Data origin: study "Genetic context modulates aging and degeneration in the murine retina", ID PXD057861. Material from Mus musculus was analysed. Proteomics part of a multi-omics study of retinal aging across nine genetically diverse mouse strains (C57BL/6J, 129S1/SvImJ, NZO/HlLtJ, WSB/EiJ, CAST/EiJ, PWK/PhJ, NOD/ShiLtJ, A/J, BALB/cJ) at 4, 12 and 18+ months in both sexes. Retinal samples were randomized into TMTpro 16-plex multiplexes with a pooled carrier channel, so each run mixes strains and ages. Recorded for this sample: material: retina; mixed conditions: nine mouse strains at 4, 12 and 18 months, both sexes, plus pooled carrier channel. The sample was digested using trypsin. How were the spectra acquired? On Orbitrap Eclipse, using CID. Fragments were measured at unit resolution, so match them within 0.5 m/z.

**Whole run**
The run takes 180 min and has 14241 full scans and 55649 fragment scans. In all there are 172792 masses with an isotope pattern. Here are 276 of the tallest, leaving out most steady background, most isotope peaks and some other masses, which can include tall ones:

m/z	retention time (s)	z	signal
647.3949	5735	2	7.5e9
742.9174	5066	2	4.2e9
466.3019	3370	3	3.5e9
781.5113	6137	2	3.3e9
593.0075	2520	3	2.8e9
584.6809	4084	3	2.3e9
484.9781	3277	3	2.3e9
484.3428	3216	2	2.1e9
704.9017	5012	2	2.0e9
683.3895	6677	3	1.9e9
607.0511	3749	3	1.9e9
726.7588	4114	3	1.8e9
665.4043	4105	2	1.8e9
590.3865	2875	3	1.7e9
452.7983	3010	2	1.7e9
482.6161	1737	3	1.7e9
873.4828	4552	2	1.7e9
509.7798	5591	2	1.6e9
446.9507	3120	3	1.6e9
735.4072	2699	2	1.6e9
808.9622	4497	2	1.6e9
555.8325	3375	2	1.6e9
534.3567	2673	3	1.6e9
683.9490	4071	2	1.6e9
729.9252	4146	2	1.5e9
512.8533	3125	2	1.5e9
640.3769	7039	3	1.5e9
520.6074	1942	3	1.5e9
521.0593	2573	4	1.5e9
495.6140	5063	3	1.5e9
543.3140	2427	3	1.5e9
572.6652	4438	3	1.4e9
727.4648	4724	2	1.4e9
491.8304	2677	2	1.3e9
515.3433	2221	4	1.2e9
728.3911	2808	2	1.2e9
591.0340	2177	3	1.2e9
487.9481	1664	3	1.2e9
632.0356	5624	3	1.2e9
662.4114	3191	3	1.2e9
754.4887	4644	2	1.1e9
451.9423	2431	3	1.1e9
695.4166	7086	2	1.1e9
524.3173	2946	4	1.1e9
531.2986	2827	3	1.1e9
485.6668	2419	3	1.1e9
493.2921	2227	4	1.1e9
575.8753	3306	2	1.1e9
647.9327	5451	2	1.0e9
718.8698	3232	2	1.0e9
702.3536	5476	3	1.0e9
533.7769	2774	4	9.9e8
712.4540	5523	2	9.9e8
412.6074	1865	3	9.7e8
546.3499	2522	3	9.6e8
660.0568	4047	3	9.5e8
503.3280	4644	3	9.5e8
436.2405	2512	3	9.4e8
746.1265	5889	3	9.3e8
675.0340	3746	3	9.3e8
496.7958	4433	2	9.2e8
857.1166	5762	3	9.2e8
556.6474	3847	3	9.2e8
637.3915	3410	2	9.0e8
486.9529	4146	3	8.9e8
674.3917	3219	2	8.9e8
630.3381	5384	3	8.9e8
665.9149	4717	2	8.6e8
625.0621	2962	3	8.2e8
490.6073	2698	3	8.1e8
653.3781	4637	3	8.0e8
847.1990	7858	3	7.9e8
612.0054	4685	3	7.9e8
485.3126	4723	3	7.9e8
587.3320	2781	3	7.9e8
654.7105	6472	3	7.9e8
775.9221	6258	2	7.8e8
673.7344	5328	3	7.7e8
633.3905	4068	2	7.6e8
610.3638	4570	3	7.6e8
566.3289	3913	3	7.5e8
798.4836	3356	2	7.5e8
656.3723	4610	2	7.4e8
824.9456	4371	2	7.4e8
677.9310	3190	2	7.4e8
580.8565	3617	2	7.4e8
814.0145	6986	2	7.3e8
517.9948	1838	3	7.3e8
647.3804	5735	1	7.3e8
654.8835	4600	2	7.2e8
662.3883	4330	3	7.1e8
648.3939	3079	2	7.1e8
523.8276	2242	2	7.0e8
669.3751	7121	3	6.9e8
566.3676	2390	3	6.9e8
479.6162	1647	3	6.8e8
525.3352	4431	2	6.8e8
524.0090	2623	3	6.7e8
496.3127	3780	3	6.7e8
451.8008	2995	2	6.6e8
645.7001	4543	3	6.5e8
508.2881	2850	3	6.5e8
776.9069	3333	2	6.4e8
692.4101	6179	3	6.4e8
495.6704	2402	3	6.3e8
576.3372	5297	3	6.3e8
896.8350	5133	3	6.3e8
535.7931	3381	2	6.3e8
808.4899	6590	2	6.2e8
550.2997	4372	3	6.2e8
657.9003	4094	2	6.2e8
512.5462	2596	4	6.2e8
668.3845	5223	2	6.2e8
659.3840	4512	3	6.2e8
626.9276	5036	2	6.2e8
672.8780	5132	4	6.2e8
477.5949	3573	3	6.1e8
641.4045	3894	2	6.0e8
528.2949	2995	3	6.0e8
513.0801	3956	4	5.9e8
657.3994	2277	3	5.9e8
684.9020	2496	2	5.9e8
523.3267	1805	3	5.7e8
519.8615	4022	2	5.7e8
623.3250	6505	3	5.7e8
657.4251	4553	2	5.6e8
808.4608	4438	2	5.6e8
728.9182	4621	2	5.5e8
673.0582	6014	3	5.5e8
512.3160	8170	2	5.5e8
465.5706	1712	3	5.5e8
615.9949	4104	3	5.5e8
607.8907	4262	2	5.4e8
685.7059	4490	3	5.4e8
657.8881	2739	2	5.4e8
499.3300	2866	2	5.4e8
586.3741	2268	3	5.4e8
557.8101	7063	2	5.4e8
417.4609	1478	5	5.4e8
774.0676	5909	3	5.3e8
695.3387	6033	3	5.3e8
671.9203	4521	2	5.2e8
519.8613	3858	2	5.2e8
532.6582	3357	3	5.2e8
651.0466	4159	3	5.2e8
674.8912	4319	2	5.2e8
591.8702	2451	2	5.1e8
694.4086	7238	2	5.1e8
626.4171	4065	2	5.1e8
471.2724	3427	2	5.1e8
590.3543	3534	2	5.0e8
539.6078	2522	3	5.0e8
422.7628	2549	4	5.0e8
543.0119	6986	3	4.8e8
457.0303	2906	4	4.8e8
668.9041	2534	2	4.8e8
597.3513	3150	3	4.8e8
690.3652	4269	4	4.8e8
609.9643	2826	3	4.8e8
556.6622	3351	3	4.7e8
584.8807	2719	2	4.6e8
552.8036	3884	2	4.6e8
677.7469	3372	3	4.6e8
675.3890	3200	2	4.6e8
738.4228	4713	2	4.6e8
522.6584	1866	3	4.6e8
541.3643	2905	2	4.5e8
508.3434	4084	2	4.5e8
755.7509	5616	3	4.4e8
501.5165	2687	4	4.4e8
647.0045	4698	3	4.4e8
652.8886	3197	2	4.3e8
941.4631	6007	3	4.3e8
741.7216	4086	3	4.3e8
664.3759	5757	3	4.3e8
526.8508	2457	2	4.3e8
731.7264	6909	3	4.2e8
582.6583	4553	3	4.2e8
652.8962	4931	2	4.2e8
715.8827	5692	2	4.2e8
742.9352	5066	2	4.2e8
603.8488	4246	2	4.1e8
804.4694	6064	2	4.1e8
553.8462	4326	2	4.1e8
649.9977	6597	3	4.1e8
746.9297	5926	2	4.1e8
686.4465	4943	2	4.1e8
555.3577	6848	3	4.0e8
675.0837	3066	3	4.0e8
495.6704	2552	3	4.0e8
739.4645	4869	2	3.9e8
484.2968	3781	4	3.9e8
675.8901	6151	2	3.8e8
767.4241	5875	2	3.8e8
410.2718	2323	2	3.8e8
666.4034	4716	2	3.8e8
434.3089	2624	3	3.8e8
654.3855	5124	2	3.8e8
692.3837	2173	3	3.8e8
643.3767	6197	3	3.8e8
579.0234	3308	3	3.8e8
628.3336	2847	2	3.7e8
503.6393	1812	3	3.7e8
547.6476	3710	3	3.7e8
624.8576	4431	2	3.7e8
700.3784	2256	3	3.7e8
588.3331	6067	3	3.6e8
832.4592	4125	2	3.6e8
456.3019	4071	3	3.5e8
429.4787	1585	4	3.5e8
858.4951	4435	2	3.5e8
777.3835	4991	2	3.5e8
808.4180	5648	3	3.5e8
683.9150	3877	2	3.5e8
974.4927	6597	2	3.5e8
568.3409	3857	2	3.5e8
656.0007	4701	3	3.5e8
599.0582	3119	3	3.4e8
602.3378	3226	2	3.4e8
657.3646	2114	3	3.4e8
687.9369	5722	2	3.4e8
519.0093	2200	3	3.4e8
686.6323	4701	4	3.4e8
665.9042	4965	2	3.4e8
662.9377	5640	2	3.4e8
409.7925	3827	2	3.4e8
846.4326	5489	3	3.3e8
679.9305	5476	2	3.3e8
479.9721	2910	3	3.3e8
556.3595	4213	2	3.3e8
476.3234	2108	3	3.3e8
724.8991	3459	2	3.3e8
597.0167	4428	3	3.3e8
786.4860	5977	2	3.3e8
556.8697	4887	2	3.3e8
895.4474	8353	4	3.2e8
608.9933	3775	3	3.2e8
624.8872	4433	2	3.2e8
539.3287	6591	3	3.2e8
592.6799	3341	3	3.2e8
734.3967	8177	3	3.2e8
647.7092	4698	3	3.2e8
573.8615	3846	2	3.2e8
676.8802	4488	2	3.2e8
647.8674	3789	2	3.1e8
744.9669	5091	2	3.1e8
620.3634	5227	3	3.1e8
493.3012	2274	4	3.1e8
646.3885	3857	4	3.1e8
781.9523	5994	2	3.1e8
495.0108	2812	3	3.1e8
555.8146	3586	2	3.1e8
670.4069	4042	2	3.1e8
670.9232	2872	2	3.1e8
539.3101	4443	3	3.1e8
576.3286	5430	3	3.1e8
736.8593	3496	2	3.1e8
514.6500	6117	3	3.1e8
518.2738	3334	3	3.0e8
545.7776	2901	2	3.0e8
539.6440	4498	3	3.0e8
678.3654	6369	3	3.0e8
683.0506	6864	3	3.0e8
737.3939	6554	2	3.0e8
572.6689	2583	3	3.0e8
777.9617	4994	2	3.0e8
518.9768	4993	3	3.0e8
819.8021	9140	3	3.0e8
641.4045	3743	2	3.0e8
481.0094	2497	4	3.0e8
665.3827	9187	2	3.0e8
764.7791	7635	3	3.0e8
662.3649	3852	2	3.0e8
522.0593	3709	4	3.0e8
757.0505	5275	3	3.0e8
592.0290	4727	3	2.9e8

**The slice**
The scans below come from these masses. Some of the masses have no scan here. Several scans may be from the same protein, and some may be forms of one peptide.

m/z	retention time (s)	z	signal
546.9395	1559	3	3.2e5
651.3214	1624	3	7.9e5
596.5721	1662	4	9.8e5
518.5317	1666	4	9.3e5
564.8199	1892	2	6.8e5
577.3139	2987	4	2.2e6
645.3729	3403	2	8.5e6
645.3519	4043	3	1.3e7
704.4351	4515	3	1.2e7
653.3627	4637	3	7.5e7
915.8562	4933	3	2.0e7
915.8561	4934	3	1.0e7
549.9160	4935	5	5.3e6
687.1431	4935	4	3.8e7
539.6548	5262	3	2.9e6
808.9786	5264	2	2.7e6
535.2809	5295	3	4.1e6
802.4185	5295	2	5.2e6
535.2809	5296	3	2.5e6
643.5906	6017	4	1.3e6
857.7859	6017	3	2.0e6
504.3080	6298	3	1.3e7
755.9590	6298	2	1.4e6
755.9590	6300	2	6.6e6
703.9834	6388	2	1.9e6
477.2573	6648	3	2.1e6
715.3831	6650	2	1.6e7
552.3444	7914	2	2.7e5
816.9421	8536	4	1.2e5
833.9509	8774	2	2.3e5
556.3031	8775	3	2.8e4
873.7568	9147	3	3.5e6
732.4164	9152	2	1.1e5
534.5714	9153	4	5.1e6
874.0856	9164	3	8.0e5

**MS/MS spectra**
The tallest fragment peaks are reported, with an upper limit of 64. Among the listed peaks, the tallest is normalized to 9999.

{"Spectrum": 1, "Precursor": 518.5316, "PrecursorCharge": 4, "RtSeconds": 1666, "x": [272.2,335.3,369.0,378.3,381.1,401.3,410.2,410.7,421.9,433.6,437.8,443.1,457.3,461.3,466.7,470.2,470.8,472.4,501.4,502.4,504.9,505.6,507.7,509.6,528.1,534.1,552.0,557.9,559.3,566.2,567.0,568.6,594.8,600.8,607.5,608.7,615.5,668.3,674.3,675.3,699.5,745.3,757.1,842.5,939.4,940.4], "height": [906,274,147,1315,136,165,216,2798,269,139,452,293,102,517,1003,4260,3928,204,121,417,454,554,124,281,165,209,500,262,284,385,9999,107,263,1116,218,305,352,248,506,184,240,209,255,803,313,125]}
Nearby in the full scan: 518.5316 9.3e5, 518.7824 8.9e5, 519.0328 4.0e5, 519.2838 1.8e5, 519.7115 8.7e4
Ions assigned:
272.2 → y2 +PR
472.4 → y4 +AE
559.3 → y5 +S
674.3 → y6 +D
745.3 → y7 +A
842.5 → y8 +P
421.9 → y8^2
939.4 → y9 +P
470.2 → y9^2
437.8 → b2^2 +[+304.2071]-K[+304.2071]H
502.4 → b3^2 +E
567.0 → b4^2 +E
615.5 → b5^2 +P
699.5 → b7^2 +PA
466.7 → b7^3
757.1 → b8^2 +D
600.8 → b11^3 +SAE
675.3 → y6+i
940.4 → y9+i
Peptide candidates: {"[+304.2071]-K[+304.2071]HEEPPADSAEPR": 0.99}

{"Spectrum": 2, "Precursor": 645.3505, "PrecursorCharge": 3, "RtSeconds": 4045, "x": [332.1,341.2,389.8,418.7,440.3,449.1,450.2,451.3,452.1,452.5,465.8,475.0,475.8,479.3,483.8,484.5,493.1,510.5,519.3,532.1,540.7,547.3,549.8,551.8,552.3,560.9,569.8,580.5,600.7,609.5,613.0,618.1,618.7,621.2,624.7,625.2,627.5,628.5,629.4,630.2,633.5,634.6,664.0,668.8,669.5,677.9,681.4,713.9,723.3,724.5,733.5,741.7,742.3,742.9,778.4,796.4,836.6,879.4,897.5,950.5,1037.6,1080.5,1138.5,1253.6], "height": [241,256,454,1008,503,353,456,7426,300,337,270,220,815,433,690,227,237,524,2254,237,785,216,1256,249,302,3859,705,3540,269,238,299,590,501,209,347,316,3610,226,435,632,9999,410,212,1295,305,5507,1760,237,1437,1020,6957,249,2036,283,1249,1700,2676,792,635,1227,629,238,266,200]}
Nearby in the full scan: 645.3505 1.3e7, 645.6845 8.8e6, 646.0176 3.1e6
Ions assigned:
451.3 → y1 +K[+304.2071]
580.5 → y2 +E
681.4 → y3 +T
796.4 → y4 +D
897.5 → y5 +T
549.8 → y7^2 +NS
479.3 → b2 +[+304.2071]-SS
723.3 → b4 +PF
836.6 → b5 +I
418.7 → b5^2
950.5 → b6 +N
475.8 → b6^2
1037.6 → b7 +S
519.3 → b7^2
1138.5 → b8 +T
1253.6 → b9 +D
627.5 → b9^2
677.9 → b10^2 +T
742.3 → b11^2 +E
778.4 → y4-H2O
1080.5 → y7-H2O
560.9 → b8-H2O^2
668.8 → b10-H2O^2
733.5 → b11-H2O^2
Peptide candidates: {"[+304.2071]-SSPFINSTDTEK[+304.2071]": 0.99}

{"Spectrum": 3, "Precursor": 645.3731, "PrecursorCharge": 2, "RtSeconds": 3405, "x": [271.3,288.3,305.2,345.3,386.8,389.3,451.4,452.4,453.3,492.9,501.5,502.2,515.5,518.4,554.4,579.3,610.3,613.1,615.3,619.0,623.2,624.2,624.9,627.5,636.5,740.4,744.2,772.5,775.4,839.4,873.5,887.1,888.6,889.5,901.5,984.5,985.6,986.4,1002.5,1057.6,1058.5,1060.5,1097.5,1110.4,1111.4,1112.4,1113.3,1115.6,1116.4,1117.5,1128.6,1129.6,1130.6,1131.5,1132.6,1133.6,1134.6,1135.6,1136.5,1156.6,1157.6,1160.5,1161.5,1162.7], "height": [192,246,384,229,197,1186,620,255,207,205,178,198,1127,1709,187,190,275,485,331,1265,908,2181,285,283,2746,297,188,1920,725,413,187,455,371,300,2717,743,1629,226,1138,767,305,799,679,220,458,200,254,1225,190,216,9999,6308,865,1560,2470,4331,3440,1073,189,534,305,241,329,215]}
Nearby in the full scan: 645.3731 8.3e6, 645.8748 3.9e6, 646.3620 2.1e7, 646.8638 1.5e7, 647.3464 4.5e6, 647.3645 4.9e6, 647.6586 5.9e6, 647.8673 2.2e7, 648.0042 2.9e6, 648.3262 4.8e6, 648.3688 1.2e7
Ions assigned:
288.3 → y2 +LR
389.3 → y3 +T
518.4 → y4 +E
775.4 → y6 +QE
888.6 → y7 +L
515.5 → b2 +[+304.2071]-PL
772.5 → b4 +QE
901.5 → b5 +E
1002.5 → b6 +T
1115.6 → b7 +L
271.3 → y2-NH3
984.5 → b6-H2O
985.6 → b6-NH3
636.5 → p-H2O^2
986.4 → b6-NH3+i
Peptide candidates: {"[+304.2071]-PLQEETLR": 0.99}

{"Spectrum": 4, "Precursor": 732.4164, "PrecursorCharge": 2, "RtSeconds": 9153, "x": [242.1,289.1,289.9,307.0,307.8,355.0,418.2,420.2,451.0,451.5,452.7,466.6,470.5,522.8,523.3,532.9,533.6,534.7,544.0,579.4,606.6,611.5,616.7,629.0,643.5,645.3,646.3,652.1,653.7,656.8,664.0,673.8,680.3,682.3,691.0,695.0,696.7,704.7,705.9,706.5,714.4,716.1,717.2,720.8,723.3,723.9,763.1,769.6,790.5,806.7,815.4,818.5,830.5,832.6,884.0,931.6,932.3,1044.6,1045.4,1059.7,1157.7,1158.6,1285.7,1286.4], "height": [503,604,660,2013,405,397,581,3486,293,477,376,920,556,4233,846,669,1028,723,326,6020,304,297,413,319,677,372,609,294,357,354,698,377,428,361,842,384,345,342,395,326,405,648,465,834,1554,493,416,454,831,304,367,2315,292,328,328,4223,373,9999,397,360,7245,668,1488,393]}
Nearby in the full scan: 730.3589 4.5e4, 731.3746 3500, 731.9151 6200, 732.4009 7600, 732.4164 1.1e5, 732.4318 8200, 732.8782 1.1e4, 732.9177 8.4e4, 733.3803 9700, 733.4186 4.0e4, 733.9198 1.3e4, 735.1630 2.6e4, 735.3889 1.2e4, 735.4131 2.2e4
Ions assigned:
307.0 → y2 +QC[+57.0215]
420.2 → y3 +L
646.3 → y5 +II
418.2 → b1 +[+304.2071]-L
818.5 → b4 +VDW
931.6 → b5 +I
1044.6 → b6 +I
1157.7 → b7 +L
1285.7 → b8 +Q
289.1 → y2-H2O
815.4 → y6-NH3
790.5 → a4
723.3 → p-H2O^2
1158.6 → b7+i
Peptide candidates: {"[+304.2071]-LVDWIILQC[+57.0215]": 0.99}

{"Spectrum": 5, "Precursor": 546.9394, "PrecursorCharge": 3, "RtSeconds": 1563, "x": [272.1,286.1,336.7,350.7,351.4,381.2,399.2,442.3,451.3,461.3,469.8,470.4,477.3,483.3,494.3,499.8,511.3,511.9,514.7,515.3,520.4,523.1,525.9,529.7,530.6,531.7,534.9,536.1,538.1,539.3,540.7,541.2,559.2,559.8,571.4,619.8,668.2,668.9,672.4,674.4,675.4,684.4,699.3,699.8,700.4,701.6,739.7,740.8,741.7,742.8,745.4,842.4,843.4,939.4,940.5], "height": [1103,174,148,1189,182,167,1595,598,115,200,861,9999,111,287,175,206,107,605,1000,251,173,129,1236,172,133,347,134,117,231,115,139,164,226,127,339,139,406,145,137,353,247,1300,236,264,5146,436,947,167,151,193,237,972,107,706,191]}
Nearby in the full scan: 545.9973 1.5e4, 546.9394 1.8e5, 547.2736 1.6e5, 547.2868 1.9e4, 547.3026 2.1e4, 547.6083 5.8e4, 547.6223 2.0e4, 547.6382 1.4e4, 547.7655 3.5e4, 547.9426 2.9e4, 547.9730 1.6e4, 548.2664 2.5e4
Relative to scan 1, the neutral mass is about 432.30 Da lighter. Recurring here: that scan's y2, y5, y6, y7, y8, y9 and y9^2. Moved by the same mass, divided by the ion's charge: scan 1's b4^2 to 350.7 (b3^2 here), b5^2 to 399.2 (b4^2 here), b7^2 to 483.3 (b6^2 here).
Ions assigned:
272.1 → y2 +PR
559.2 → y5 +SAE
674.4 → y6 +D
745.4 → y7 +A
842.4 → y8 +P
939.4 → y9 +P
470.4 → y9^2
442.3 → b1 +[+304.2071]-H
571.4 → b2 +E
700.4 → b3 +E
350.7 → b3^2
399.2 → b4^2 +P
483.3 → b6^2 +PA
684.4 → b10^2
461.3 → y9-H2O^2
525.9 → y10-H2O^2
701.6 → b3+i
843.4 → y8+i
940.5 → y9+i
Peptide candidates: {"[+304.2071]-HEEPPADSAEPR": 0.99}

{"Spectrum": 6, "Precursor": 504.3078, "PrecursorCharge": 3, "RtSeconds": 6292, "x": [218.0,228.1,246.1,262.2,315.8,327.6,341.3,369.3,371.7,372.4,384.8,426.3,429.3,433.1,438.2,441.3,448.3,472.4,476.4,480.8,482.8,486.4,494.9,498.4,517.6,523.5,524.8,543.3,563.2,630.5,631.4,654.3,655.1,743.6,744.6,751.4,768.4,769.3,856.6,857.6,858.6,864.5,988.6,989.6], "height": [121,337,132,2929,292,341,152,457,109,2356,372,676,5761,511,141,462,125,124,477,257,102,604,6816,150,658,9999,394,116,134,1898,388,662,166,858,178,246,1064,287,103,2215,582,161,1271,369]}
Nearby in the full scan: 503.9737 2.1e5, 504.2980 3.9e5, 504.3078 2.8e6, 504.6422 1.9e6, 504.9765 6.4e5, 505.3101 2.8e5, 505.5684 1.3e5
Ions assigned:
369.3 → y3 +PPR
426.3 → y4 +G
262.2 → y5^2 +P
654.3 → y6 +M
327.6 → y6^2
768.4 → y7 +N
384.8 → y7^2
441.3 → y8^2 +L
630.5 → b3 +[+304.2071]-LVL
315.8 → b3^2
743.6 → b4 +L
372.4 → b4^2
857.6 → b5 +N
429.3 → b5^2
988.6 → b6 +M
494.9 → b6^2
751.4 → y7-NH3
631.4 → b3+i
744.6 → b4+i
769.3 → y7+i
858.6 → b5+i
989.6 → b6+i
Peptide candidates: {"[+304.2071]-LVLLNMPGPPR": 0.99}

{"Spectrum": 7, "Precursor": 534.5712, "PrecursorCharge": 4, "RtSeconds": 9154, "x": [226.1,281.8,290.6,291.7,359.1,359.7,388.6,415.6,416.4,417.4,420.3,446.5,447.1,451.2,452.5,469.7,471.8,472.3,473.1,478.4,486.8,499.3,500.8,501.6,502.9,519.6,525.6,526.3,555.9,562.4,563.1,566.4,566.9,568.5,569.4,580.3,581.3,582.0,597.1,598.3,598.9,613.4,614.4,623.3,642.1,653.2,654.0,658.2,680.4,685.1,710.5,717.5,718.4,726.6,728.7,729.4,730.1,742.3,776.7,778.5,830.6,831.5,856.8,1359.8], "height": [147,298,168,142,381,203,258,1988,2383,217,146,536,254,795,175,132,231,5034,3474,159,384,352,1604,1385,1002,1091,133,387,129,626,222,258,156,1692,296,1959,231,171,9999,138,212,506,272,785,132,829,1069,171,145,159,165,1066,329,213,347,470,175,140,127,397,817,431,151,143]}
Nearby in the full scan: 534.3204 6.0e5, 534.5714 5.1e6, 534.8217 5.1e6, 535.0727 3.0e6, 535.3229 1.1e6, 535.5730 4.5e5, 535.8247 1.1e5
Ions assigned:
451.2 → y1 +K[+304.2071]
580.3 → y2 +E
446.5 → y5^2 +DPV
502.9 → y6^2 +L
568.5 → y7^2 +M
597.1 → y8^2 +G
653.2 → y9^2 +L
717.5 → b4
830.6 → b5 +L
472.3 → b6^2 +L
500.8 → b7^2 +G
566.4 → b8^2 +M
1359.8 → b10 +LD
778.5 → b12^2 +PV
562.4 → y2-H2O
581.3 → y2+i
718.4 → b4+i
831.5 → b5+i
Peptide candidates: {"[+304.2071]-DLAILLGMLDPVEK[+304.2071]": 0.99}

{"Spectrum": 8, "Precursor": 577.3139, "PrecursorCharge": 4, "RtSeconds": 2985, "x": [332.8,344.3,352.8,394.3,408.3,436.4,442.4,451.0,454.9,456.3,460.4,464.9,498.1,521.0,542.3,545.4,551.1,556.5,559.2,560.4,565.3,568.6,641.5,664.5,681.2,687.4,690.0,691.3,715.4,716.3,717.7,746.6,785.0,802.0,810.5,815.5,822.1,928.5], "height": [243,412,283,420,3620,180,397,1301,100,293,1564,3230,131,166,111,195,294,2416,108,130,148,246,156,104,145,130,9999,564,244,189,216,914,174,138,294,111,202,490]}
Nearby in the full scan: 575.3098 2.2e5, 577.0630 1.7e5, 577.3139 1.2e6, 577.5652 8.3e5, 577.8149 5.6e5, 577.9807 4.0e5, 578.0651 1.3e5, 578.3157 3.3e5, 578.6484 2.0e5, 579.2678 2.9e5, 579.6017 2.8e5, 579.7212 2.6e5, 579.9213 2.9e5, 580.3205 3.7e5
Ions assigned:
332.8 → y3^2 +GK[+304.2071]R
690.0 → y9^2
460.4 → y9^3
746.6 → y10^2 +I
810.5 → y11^2 +Q
344.3 → b3^2 +[+304.2071]-MHN
928.5 → b5 +QI
464.9 → b5^2
822.1 → b11^2
408.3 → a1 or b4^2
Peptide candidates: {"[+304.2071]-MHNQIPQITC[+57.0215]DGK[+304.2071]R": 0.99}

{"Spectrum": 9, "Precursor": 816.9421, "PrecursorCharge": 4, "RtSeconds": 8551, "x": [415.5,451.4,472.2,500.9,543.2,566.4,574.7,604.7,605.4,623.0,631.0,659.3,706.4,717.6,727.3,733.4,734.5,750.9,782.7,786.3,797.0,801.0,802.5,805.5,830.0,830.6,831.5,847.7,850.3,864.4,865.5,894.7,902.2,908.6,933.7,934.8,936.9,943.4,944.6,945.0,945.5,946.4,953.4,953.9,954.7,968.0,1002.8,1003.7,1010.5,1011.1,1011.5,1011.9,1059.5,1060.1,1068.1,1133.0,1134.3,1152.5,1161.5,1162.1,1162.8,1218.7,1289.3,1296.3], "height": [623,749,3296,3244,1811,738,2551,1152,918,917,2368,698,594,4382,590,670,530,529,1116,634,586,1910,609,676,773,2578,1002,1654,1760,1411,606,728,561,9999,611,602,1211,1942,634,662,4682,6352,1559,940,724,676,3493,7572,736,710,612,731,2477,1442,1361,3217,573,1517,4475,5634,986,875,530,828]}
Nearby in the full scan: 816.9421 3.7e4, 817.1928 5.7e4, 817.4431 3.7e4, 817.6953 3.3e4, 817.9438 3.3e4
Relative to scan 7, the neutral mass is about 1129.48 Da heavier. The peaks in common include that scan's b4, b5 and b7^2. Moved by the same mass, divided by the ion's charge: that scan's y7^2 to 1133.0 (y17^2 here), y8^2 to 1161.5 (y18^2 here).
Ions assigned:
543.2 → y5
847.7 → y12^2
945.5 → y14^2 +PV
1002.8 → y15^2 +D
1059.5 → y16^2 +L
1133.0 → y17^2 +M[+15.9949]
1161.5 → y18^2 +G
850.3 → y20^3 +LL
604.7 → b3 +[+304.2071]-DLA
717.6 → b4 +I
830.6 → b5 +L
500.9 → b7^2 +LG
574.7 → b8^2 +M[+15.9949]
1296.3 → b18^2
631.0 → y14^3 or b9^2
831.5 → b5+i
Peptide candidates: {"[+304.2071]-DLAILLGM[+15.9949]LDPVEK[+304.2071]DDNNMPVTAR": 0.99}

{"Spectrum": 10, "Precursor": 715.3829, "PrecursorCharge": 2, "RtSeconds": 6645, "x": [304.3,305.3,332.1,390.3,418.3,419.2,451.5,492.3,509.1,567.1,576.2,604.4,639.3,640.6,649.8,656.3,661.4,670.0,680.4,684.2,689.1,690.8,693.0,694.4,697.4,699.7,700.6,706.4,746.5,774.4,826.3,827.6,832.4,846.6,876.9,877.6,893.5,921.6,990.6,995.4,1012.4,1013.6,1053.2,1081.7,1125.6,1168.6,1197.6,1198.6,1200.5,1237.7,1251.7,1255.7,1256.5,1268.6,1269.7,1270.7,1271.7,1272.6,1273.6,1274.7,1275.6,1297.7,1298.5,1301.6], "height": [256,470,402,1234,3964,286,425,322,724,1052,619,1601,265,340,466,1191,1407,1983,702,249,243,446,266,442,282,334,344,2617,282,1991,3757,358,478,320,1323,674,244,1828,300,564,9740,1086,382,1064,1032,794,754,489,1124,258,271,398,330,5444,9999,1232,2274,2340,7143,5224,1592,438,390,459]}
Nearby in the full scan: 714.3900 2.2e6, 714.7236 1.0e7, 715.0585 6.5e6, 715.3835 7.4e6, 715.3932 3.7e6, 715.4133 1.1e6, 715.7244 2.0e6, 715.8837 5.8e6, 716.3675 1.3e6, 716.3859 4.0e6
Ions assigned:
656.3 → y5
826.3 → y7 +GL
1012.4 → y8 +W
418.3 → b1 +[+304.2071]-L
604.4 → b2 +W
661.4 → b3 +G
774.4 → b4 +L
921.6 → b5 +F
1081.7 → b6 +C[+57.0215]
1168.6 → b7 +S
1255.7 → b8 +S
332.1 → y3-NH3
492.3 → y4-NH3
639.3 → y5-NH3
995.4 → y8-NH3
1237.7 → b8-H2O
390.3 → a1
746.5 → a4
893.5 → a5
706.4 → p-H2O^2
419.2 → b1+i
1013.6 → y8+i
Peptide candidates: {"[+304.2071]-LWGLFC[+57.0215]SSR": 0.99}

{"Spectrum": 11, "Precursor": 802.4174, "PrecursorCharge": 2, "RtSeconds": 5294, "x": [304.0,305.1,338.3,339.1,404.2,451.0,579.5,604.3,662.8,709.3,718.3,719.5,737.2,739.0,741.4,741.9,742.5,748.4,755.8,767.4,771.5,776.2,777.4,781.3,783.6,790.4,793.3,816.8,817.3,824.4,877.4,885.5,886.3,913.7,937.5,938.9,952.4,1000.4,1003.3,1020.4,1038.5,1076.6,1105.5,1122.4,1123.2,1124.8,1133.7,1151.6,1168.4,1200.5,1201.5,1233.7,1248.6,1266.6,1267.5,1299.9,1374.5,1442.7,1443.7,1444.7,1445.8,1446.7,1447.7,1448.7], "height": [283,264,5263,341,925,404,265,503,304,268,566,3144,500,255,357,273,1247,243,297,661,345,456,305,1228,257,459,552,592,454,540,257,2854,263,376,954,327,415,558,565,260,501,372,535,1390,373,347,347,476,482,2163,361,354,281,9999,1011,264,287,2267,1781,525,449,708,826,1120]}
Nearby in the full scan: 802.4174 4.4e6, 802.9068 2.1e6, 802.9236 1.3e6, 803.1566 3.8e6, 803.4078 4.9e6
Ions assigned:
338.3 → y2 +YR
885.5 → y7
1000.4 → y8 +D
1200.5 → y10 +AE
404.2 → b1 +[+304.2071]-V
604.3 → b3 +AE
719.5 → b4 +D
790.4 → b5 +A
937.5 → b6 +F
1038.5 → b7 +T
1151.6 → b8 +L
1266.6 → b9 +D
1133.7 → b8-H2O
1248.6 → b9-H2O
1201.5 → y10+i
1267.5 → b9+i
Peptide candidates: {"[+304.2071]-VAEDAFTLDYR": 0.99}

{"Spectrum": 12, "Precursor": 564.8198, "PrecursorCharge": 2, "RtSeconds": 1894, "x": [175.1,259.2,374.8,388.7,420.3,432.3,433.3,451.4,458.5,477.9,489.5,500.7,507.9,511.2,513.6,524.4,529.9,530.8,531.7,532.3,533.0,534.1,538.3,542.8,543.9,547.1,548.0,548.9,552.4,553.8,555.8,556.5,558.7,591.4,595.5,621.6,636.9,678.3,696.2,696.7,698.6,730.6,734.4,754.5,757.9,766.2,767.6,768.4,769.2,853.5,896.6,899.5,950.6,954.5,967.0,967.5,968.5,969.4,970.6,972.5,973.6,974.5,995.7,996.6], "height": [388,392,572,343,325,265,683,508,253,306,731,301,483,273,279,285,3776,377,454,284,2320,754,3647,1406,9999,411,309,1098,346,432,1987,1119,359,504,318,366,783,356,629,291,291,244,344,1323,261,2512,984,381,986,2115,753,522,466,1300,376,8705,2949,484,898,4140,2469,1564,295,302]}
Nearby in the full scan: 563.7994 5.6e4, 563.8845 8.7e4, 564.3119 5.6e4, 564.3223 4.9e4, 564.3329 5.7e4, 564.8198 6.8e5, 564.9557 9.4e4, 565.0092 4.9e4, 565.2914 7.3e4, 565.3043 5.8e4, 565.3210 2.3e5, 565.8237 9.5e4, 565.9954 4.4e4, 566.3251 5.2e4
Ions assigned:
175.1 → y1 +R
538.3 → y4 +YVT
433.3 → b1 +[+304.2071]-Q
591.4 → b3 +TG
754.5 → b4 +Y
853.5 → b5 +V
954.5 → b6 +T
259.2 → y2-NH3
678.3 → y6-H2O
555.8 → p-H2O^2
Peptide candidates: {"[+304.2071]-QTGYVTR": 0.99}

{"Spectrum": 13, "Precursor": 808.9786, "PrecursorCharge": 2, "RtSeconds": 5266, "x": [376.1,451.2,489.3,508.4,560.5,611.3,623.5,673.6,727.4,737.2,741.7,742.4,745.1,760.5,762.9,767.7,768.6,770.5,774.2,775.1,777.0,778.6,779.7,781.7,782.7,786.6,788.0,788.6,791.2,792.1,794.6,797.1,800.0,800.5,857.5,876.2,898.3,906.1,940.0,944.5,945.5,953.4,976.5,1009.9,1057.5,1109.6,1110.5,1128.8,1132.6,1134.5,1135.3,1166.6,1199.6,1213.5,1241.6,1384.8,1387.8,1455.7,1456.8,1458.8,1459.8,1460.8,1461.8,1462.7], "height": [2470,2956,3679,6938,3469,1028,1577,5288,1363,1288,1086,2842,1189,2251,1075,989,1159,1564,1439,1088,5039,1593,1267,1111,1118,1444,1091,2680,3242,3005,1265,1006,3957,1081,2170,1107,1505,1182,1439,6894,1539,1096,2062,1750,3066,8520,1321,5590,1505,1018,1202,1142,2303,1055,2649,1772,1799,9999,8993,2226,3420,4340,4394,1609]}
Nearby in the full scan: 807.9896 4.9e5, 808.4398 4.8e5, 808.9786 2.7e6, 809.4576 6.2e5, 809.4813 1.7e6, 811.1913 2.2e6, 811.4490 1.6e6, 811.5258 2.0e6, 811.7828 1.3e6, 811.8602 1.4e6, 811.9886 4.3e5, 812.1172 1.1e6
Ions assigned:
451.2 → y1 +K[+304.2071]
508.4 → y2 +G
623.5 → y3 +D
770.5 → y4 +F
857.5 → y5 +S
944.5 → y6 +S
1057.5 → y7 +L
1128.8 → y8 +A
1241.6 → y9 +I
376.1 → b1 +[+304.2071]-A
489.3 → b2 +I
560.5 → b3 +A
673.6 → b4 +L
760.5 → b5 +S
1109.6 → b8 +SFD
1166.6 → b9 +G
742.4 → b5-H2O
976.5 → b7-H2O
800.0 → p-H2O^2
945.5 → y6+i
1110.5 → b8+i
Peptide candidates: {"[+304.2071]-AIALSSFDGK[+304.2071]": 0.99}

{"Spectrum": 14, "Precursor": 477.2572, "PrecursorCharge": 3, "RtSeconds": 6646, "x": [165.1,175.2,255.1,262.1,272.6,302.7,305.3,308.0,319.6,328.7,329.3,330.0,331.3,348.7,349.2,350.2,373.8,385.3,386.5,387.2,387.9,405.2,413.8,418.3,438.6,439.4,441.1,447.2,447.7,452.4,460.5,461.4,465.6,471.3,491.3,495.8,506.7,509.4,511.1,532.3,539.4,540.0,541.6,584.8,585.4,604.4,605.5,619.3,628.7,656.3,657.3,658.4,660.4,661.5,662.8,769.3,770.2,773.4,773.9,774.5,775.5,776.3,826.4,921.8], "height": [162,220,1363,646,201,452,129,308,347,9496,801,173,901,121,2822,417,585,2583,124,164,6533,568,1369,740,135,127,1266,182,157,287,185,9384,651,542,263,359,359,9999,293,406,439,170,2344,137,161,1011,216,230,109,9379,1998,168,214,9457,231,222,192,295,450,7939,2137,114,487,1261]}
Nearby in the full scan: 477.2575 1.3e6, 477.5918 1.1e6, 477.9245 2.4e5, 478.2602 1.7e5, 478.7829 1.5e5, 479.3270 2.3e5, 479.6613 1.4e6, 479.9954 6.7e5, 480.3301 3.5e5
The same neutral mass as scan 10, at another charge and at about the same time. The peaks in common include scan 10's b1, b2, b3, b4, y5 and y7.
Ions assigned:
175.2 → y1 +R
262.1 → y2 +S
349.2 → y3 +S
509.4 → y4 +C[+57.0215]
255.1 → y4^2
656.3 → y5 +F
328.7 → y5^2
769.3 → y6 +L
385.3 → y6^2
826.4 → y7 +G
413.8 → y7^2
506.7 → y8^2 +W
418.3 → b1 +[+304.2071]-L
604.4 → b2 +W
661.5 → b3 +G
774.5 → b4 +L
387.9 → b4^2
461.4 → b5^2 +F
541.6 → b6^2 +C[+57.0215]
452.4 → b5-H2O^2
331.3 → y3-H2O or b3^2
350.2 → y3+i
605.5 → b2+i
657.3 → y5+i
775.5 → b4+i
Peptide candidates: {"[+304.2071]-LWGLFC[+57.0215]SSR": 0.99}

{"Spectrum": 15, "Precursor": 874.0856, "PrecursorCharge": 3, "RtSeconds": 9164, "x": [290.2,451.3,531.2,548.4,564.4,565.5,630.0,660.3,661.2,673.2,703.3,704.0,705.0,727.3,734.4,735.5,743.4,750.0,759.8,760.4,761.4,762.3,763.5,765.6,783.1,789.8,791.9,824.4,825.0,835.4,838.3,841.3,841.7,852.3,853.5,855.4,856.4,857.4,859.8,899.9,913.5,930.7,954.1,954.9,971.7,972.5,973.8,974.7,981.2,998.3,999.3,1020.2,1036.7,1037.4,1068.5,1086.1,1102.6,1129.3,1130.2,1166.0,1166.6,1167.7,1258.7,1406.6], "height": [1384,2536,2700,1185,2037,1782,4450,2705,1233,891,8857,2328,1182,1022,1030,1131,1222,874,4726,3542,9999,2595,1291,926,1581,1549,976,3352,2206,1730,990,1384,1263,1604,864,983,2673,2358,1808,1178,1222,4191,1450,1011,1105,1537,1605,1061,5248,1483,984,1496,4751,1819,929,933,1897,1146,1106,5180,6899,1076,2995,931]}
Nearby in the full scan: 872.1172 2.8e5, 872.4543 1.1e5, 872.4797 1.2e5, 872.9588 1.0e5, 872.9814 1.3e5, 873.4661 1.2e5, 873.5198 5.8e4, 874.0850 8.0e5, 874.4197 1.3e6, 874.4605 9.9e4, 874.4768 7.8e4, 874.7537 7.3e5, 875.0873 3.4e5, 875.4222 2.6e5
Ions assigned:
290.2 → y2 +DR
531.2 → y4 +QL
660.3 → y5 +E
761.4 → y6 +T
1102.6 → y9 +EVL
835.4 → b5
998.3 → b6 +Y
1258.7 → b8 +ME
630.0 → b8^2
703.3 → b9^2 +F
759.8 → b10^2 +L
824.4 → b11^2 +E
930.7 → b13^2 +VL
981.2 → b14^2 +T
1166.0 → b17^2 +EQL
743.4 → y6-H2O
1036.7 → b15-H2O^2
564.4 → a3
661.2 → y5+i
762.3 → y6+i
999.3 → b6+i
Peptide candidates: {"[+304.2071]-N[+0.9840]GDENYMEFLEVLTEQLDR": 0.80, "[+304.2071]-NGDEN[+0.9840]YMEFLEVLTEQLDR": 0.15}

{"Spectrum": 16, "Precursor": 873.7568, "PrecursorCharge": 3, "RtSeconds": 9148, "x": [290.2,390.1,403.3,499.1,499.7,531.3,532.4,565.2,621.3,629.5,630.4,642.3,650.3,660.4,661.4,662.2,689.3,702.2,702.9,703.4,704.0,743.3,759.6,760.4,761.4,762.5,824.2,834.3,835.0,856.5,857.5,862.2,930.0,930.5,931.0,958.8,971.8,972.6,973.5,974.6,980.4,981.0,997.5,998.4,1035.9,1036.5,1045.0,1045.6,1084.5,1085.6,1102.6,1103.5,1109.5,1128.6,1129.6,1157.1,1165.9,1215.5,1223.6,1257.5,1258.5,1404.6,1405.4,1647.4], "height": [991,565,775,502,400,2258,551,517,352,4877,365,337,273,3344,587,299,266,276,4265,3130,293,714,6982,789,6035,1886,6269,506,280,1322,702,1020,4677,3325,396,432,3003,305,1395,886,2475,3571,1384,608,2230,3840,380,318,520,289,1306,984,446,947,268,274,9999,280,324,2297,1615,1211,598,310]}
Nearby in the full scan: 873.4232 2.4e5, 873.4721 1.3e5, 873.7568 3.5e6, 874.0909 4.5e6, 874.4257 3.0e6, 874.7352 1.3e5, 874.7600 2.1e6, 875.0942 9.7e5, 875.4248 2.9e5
Ions assigned:
290.2 → y2 +DR
403.3 → y3 +L
531.3 → y4 +Q
660.4 → y5 +E
761.4 → y6 +T
973.5 → y8 +VL
1102.6 → y9 +E
1215.5 → y10 +L
834.3 → b5
997.5 → b6 +Y
1128.6 → b7 +M
1257.5 → b8 +E
629.5 → b8^2
1404.6 → b9 +F
702.9 → b9^2
759.6 → b10^2 +L
824.2 → b11^2 +E
930.0 → b13^2 +VL
1045.0 → b15^2 +TE
1165.9 → b17^2 +QL
642.3 → y5-H2O
743.3 → y6-H2O
856.5 → y7-H2O
1035.9 → b15-H2O^2
980.4 → b6-NH3 or b14^2
532.4 → y4+i
661.4 → y5+i
762.5 → y6+i
974.6 → y8+i
998.4 → b6+i
1103.5 → y9+i
1129.6 → b7+i
1258.5 → b8+i
1405.4 → b9+i
Peptide candidates: {"[+304.2071]-NGDENYMEFLEVLTEQLDR": 0.99}

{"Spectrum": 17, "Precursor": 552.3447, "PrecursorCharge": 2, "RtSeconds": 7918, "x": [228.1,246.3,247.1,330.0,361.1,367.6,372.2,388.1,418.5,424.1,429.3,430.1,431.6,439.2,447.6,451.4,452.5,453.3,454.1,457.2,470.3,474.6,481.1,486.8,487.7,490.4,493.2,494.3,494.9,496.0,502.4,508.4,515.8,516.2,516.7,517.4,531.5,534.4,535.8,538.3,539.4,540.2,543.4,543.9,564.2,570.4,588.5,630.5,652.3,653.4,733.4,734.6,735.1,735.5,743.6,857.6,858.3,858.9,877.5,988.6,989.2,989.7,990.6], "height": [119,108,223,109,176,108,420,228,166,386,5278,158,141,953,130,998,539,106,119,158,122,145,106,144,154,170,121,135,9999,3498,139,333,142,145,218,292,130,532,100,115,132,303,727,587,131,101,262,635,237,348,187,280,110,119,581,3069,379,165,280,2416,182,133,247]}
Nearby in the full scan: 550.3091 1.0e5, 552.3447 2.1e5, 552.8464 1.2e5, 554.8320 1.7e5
Compared with scan 6, the neutral mass is about 407.23 Da lighter. Recurring here: that scan's b3, b4, b5 and b6. Moved by the same mass: scan 6's y6 to 247.1 (y2 here).
Ions assigned:
247.1 → y2 +MP
517.4 → b2 +[+304.2071]-LV
630.5 → b3 +L
743.6 → b4 +L
857.6 → b5 +N
988.6 → b6 +M
543.4 → p-H2O^2
Peptide candidates: {"[+304.2071]-LVLLNMP": 0.99}

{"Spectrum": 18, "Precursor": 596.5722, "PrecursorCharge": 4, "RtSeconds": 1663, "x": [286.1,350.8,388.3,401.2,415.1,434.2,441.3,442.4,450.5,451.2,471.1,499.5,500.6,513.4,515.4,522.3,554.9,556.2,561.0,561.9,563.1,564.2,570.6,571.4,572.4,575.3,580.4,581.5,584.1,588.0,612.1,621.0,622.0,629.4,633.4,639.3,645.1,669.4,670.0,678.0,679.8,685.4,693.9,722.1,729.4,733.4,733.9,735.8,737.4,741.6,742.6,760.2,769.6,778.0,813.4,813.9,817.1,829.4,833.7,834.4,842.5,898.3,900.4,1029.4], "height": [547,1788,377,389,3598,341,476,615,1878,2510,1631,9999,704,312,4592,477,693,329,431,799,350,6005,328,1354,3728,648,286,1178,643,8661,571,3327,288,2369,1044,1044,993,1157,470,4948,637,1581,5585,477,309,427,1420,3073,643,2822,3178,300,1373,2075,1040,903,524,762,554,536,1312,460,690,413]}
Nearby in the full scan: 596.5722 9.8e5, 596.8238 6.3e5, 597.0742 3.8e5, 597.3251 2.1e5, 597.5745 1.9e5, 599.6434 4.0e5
Ions assigned:
451.2 → y1 +K[+304.2071]
471.1 → y3^2 +GK[+304.2071]
499.5 → y4^2 +G
621.0 → y6^2 +NE
678.0 → y7^2 +N
742.6 → y8^2 +E
778.0 → y9^2 +A
842.5 → y10^2 +E
434.2 → b1 +[+304.2071]-E
571.4 → b2 +H
350.8 → b3^2 +E
829.4 → b4 +E
415.1 → b4^2
900.4 → b5 +A
1029.4 → b6 +E
515.4 → b6^2
572.4 → b7^2 +N
629.4 → b8^2 +N
693.9 → b9^2 +E
Peptide candidates: {"[+304.2071]-EHEEAENNEGGK[+304.2071]K[+304.2071]": 0.99}

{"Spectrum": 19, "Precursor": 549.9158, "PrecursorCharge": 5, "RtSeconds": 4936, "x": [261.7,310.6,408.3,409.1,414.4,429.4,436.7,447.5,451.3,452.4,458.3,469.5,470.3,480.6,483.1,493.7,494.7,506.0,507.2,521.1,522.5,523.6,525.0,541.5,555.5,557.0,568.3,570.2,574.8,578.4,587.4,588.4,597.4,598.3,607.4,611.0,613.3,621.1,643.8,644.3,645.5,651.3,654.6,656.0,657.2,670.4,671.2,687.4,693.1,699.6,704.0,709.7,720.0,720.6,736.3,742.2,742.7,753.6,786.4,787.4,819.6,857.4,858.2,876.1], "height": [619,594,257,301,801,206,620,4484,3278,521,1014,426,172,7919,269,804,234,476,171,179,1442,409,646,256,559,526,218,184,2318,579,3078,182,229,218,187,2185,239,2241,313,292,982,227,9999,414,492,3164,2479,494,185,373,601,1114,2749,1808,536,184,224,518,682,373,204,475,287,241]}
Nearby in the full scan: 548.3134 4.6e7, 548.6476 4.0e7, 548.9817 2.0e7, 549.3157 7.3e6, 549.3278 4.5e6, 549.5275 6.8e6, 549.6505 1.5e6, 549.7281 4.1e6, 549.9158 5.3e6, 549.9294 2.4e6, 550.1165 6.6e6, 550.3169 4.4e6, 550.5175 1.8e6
Ions assigned:
451.3 → y1 +K[+304.2071]
522.5 → y2 +A
651.3 → y3 +E
654.6 → y9^2
704.0 → y10^2 +V
753.6 → y11^2 +V
621.1 → b6^2
670.4 → b7^2 +V
720.0 → b8^2 +V
645.5 → y9-H2O^2
709.7 → a1
452.4 → y1+i
523.6 → y2+i
Peptide candidates: {"[+304.2071]-K[+304.2071]GESVMVVPTLSEEEAK[+304.2071]": 0.99}

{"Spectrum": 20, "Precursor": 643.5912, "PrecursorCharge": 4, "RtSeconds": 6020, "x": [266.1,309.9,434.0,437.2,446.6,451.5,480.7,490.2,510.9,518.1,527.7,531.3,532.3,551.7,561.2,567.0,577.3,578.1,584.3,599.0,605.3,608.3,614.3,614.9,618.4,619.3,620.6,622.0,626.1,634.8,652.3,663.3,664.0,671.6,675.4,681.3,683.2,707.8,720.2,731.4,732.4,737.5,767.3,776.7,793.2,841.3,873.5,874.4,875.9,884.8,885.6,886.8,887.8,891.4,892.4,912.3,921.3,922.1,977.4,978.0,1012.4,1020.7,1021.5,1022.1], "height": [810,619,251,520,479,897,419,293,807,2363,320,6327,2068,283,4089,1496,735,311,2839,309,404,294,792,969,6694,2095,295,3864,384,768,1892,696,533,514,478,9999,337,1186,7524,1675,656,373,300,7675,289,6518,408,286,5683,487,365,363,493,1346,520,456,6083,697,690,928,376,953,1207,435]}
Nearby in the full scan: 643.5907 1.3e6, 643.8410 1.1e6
Ions assigned:
531.3 → y5
618.4 → y6 +S
731.4 → y7 +L
891.4 → y8 +C[+57.0215]
510.9 → y9^2 +E
681.3 → y18^3
720.2 → b10^2
776.7 → b11^2 +L
841.3 → b12^2 +E
921.3 → b13^2 +C[+57.0215]
978.0 → b14^2 +L
873.5 → y8-H2O
614.9 → y11-H2O^2
532.3 → y5+i
619.3 → y6+i
732.4 → y7+i
874.4 → y8-H2O+i
892.4 → y8+i
Peptide candidates: {"[+304.2071]-IIGVHQEDELLEC[+57.0215]LSPATSR": 0.99}

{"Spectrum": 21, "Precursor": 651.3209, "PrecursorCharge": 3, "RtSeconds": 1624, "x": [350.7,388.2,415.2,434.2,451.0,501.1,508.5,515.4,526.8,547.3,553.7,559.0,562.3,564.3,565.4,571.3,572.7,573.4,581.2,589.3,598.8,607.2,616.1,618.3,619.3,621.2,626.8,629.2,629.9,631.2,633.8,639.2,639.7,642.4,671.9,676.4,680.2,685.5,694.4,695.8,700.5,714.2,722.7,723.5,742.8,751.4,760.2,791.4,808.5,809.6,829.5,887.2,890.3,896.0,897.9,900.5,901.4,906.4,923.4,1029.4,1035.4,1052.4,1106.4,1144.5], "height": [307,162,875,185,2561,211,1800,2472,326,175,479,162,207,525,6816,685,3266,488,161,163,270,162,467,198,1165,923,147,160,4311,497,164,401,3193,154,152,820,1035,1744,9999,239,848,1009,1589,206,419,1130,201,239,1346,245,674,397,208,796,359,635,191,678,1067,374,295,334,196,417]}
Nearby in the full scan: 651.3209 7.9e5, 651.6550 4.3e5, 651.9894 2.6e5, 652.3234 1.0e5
Relative to scan 18, the neutral mass is about 431.32 Da lighter. The peaks in common include scan 18's b3^2, b4, b4^2, b5, b6, b6^2, b7^2 and b8^2. Shifted by that mass, divided by the ion's charge: scan 18's y8^2 to 526.8 (y7^2 here), y9^2 to 562.3 (y8^2 here).
Ions assigned:
508.5 → y2 +GK[+304.2071]
565.4 → y3 +G
694.4 → y4 +E
808.5 → y5 +N
923.4 → y6 +N[+0.9840]
1052.4 → y7 +E
526.8 → y7^2
562.3 → y8^2 +A
760.2 → y11^2 +HEE
571.3 → b2 +[+304.2071]-EH
700.5 → b3 +E
350.7 → b3^2
829.5 → b4 +E
415.2 → b4^2
900.5 → b5 +A
451.0 → b5^2
1029.4 → b6 +E
515.4 → b6^2
1144.5 → b7 +N[+0.9840]
572.7 → b7^2
629.9 → b8^2 +N
722.7 → b10^2 +EG
676.4 → y4-H2O
791.4 → y5-NH3
685.5 → b9-H2O^2
621.2 → b8-H2O^2 or b8-NH3^2
714.2 → b10-H2O^2 or b10-NH3^2
809.6 → y5+i
901.4 → b5+i
Peptide candidates: {"[+304.2071]-EHEEAEN[+0.9840]NEGGK[+304.2071]": 0.85, "[+304.2071]-EHEEAENN[+0.9840]EGGK[+304.2071]": 0.10}

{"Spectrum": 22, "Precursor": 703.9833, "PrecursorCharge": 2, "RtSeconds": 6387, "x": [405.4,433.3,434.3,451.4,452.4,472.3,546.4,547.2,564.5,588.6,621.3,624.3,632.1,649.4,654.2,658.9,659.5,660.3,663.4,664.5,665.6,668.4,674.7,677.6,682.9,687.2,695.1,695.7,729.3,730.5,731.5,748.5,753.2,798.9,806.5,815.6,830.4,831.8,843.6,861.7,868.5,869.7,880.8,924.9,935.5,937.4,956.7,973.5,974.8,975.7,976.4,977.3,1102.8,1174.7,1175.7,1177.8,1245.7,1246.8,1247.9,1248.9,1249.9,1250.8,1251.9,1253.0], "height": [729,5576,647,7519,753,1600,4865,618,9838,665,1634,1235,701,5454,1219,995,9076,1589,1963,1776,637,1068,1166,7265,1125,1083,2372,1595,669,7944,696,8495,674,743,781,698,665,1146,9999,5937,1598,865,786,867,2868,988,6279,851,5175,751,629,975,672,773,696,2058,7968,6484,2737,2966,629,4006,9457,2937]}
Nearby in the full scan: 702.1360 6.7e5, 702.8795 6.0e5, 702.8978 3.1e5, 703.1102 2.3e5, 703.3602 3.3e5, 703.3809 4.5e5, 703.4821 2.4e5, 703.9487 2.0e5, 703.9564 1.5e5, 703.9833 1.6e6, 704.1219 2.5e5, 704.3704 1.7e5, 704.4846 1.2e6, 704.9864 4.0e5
Ions assigned:
451.4 → y1 +K[+304.2071]
564.5 → y2 +L
677.6 → y3 +I
748.5 → y4 +A
861.7 → y5 +L
974.8 → y6 +L
433.3 → b1 +[+304.2071]-Q
546.4 → b2 +L
659.5 → b3 +L
730.5 → b4 +A
843.6 → b5 +I
956.7 → b6 +L
405.4 → a1
815.6 → a5
695.1 → p-H2O^2
452.4 → y1+i
547.2 → b2+i
660.3 → b3+i
975.7 → y6+i
Peptide candidates: {"[+304.2071]-QLLAILK[+304.2071]": 0.95}

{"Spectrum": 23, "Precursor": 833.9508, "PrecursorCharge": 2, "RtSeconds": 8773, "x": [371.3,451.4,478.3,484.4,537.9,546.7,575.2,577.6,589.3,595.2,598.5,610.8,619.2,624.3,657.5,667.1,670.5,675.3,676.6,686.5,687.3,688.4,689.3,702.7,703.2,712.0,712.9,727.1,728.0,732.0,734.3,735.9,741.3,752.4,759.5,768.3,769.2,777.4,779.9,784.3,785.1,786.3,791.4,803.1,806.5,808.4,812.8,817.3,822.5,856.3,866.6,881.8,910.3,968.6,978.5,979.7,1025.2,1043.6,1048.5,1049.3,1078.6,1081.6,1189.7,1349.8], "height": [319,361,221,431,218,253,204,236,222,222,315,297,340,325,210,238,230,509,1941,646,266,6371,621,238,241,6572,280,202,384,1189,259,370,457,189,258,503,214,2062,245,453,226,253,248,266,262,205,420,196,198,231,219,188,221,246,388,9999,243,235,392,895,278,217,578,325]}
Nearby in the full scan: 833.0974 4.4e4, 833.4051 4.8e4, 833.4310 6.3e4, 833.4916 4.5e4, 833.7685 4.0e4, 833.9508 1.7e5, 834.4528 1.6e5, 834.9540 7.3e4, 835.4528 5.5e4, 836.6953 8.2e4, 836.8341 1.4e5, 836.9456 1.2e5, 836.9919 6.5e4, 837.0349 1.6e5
Ions assigned:
478.3 → y3 +C[+57.0215]LW
688.4 → y5 +PI
1078.6 → y8 +YNI
589.3 → b3 +[+304.2071]-GNI
752.4 → b4 +Y
866.6 → b5 +N
979.7 → b6 +I
1189.7 → b8 +PI
1349.8 → b9 +C[+57.0215]
734.3 → b4-H2O
689.3 → y5+i
Peptide candidates: {"[+304.2071]-GNIYNIPIC[+57.0215]LW": 0.99}

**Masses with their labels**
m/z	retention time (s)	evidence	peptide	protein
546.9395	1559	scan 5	[+304.2071]-HEEPPADSAEPR	Tulp1
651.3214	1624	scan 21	[+304.2071]-EHEEAEN[+0.9840]NEGGK[+304.2071] (site uncertain)	Slc12a5
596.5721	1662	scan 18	[+304.2071]-EHEEAENNEGGK[+304.2071]K[+304.2071]	Slc12a5
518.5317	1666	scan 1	[+304.2071]-K[+304.2071]HEEPPADSAEPR	Tulp1
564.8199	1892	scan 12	[+304.2071]-QTGYVTR	Pde6c
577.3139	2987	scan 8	[+304.2071]-MHNQIPQITC[+57.0215]DGK[+304.2071]R	Ddx1
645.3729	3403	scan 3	[+304.2071]-PLQEETLR	Tulp1
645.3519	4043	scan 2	[+304.2071]-SSPFINSTDTEK[+304.2071]	Slc12a5
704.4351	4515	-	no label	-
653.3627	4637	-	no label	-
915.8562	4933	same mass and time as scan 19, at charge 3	[+304.2071]-K[+304.2071]GESVMVVPTLSEEEAK[+304.2071]	Prdx6
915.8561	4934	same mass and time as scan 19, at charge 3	[+304.2071]-K[+304.2071]GESVMVVPTLSEEEAK[+304.2071]	Prdx6
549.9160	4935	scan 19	[+304.2071]-K[+304.2071]GESVMVVPTLSEEEAK[+304.2071]	Prdx6
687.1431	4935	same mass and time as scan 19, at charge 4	[+304.2071]-K[+304.2071]GESVMVVPTLSEEEAK[+304.2071]	Prdx6
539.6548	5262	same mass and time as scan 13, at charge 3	[+304.2071]-AIALSSFDGK[+304.2071]	Tulp1
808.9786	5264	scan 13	[+304.2071]-AIALSSFDGK[+304.2071]	Tulp1
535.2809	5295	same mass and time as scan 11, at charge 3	[+304.2071]-VAEDAFTLDYR	Tulp1
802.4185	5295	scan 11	[+304.2071]-VAEDAFTLDYR	Tulp1
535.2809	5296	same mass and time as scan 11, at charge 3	[+304.2071]-VAEDAFTLDYR	Tulp1
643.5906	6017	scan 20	[+304.2071]-IIGVHQEDELLEC[+57.0215]LSPATSR	Usp7
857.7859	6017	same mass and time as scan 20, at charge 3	[+304.2071]-IIGVHQEDELLEC[+57.0215]LSPATSR	Usp7
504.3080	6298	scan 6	[+304.2071]-LVLLNMPGPPR	Slc12a5 (or a close relative)
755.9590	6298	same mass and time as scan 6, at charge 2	[+304.2071]-LVLLNMPGPPR	Slc12a5 (or a close relative)
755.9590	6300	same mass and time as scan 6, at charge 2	[+304.2071]-LVLLNMPGPPR	Slc12a5 (or a close relative)
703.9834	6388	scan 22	[+304.2071]-QLLAILK[+304.2071]	Pde6c (or a close relative)
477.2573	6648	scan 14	[+304.2071]-LWGLFC[+57.0215]SSR	Slc12a5
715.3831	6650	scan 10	[+304.2071]-LWGLFC[+57.0215]SSR	Slc12a5
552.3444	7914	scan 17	[+304.2071]-LVLLNMP	Slc12a5 (or a close relative)
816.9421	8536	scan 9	[+304.2071]-DLAILLGM[+15.9949]LDPVEK[+304.2071]DDNNMPVTAR	Prdx6
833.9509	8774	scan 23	[+304.2071]-GNIYNIPIC[+57.0215]LW	Tsg101
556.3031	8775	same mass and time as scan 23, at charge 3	[+304.2071]-GNIYNIPIC[+57.0215]LW	Tsg101
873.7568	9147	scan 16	[+304.2071]-NGDENYMEFLEVLTEQLDR	Slc12a5
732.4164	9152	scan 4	[+304.2071]-LVDWIILQC[+57.0215]	Tagln3
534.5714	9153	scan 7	[+304.2071]-DLAILLGMLDPVEK[+304.2071]	Prdx6
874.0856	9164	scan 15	[+304.2071]-N[+0.9840]GDENYMEFLEVLTEQLDR (site uncertain)	Slc12a5

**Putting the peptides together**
- Scans 1, 3, 5, 11 and 13: 5 peptides of Tubby-related protein 1 (Tulp1, Q9Z273). These scans cover residues 2-9, 65-77, 510-520 and 530-539 of its 543 residues.
- Scans 2, 6, 10, 14, 15, 16, 17, 18 and 21: 7 peptides of Solute carrier family 12 member 5 (Slc12a5, Q91V14). These scans cover residues 48-59, 100-112, 340-348, 1091-1101 and 1104-1122 of its 1138 residues. 2 of the peptides could also come from a close relative.
- Scans 7, 9 and 19: 3 peptides of Peroxiredoxin-6 (Prdx6, O08709). These scans cover residues 109-132 and 183-199 of its 224 residues.
- Scans 12 and 22: 2 peptides of Cone cGMP-specific 3',5'-cyclic phosphodiesterase subunit alpha' (Pde6c, Q91ZQ1). These scans cover residues 171-177 and 489-495 of its 861 residues. 1 of the peptides could also come from a close relative.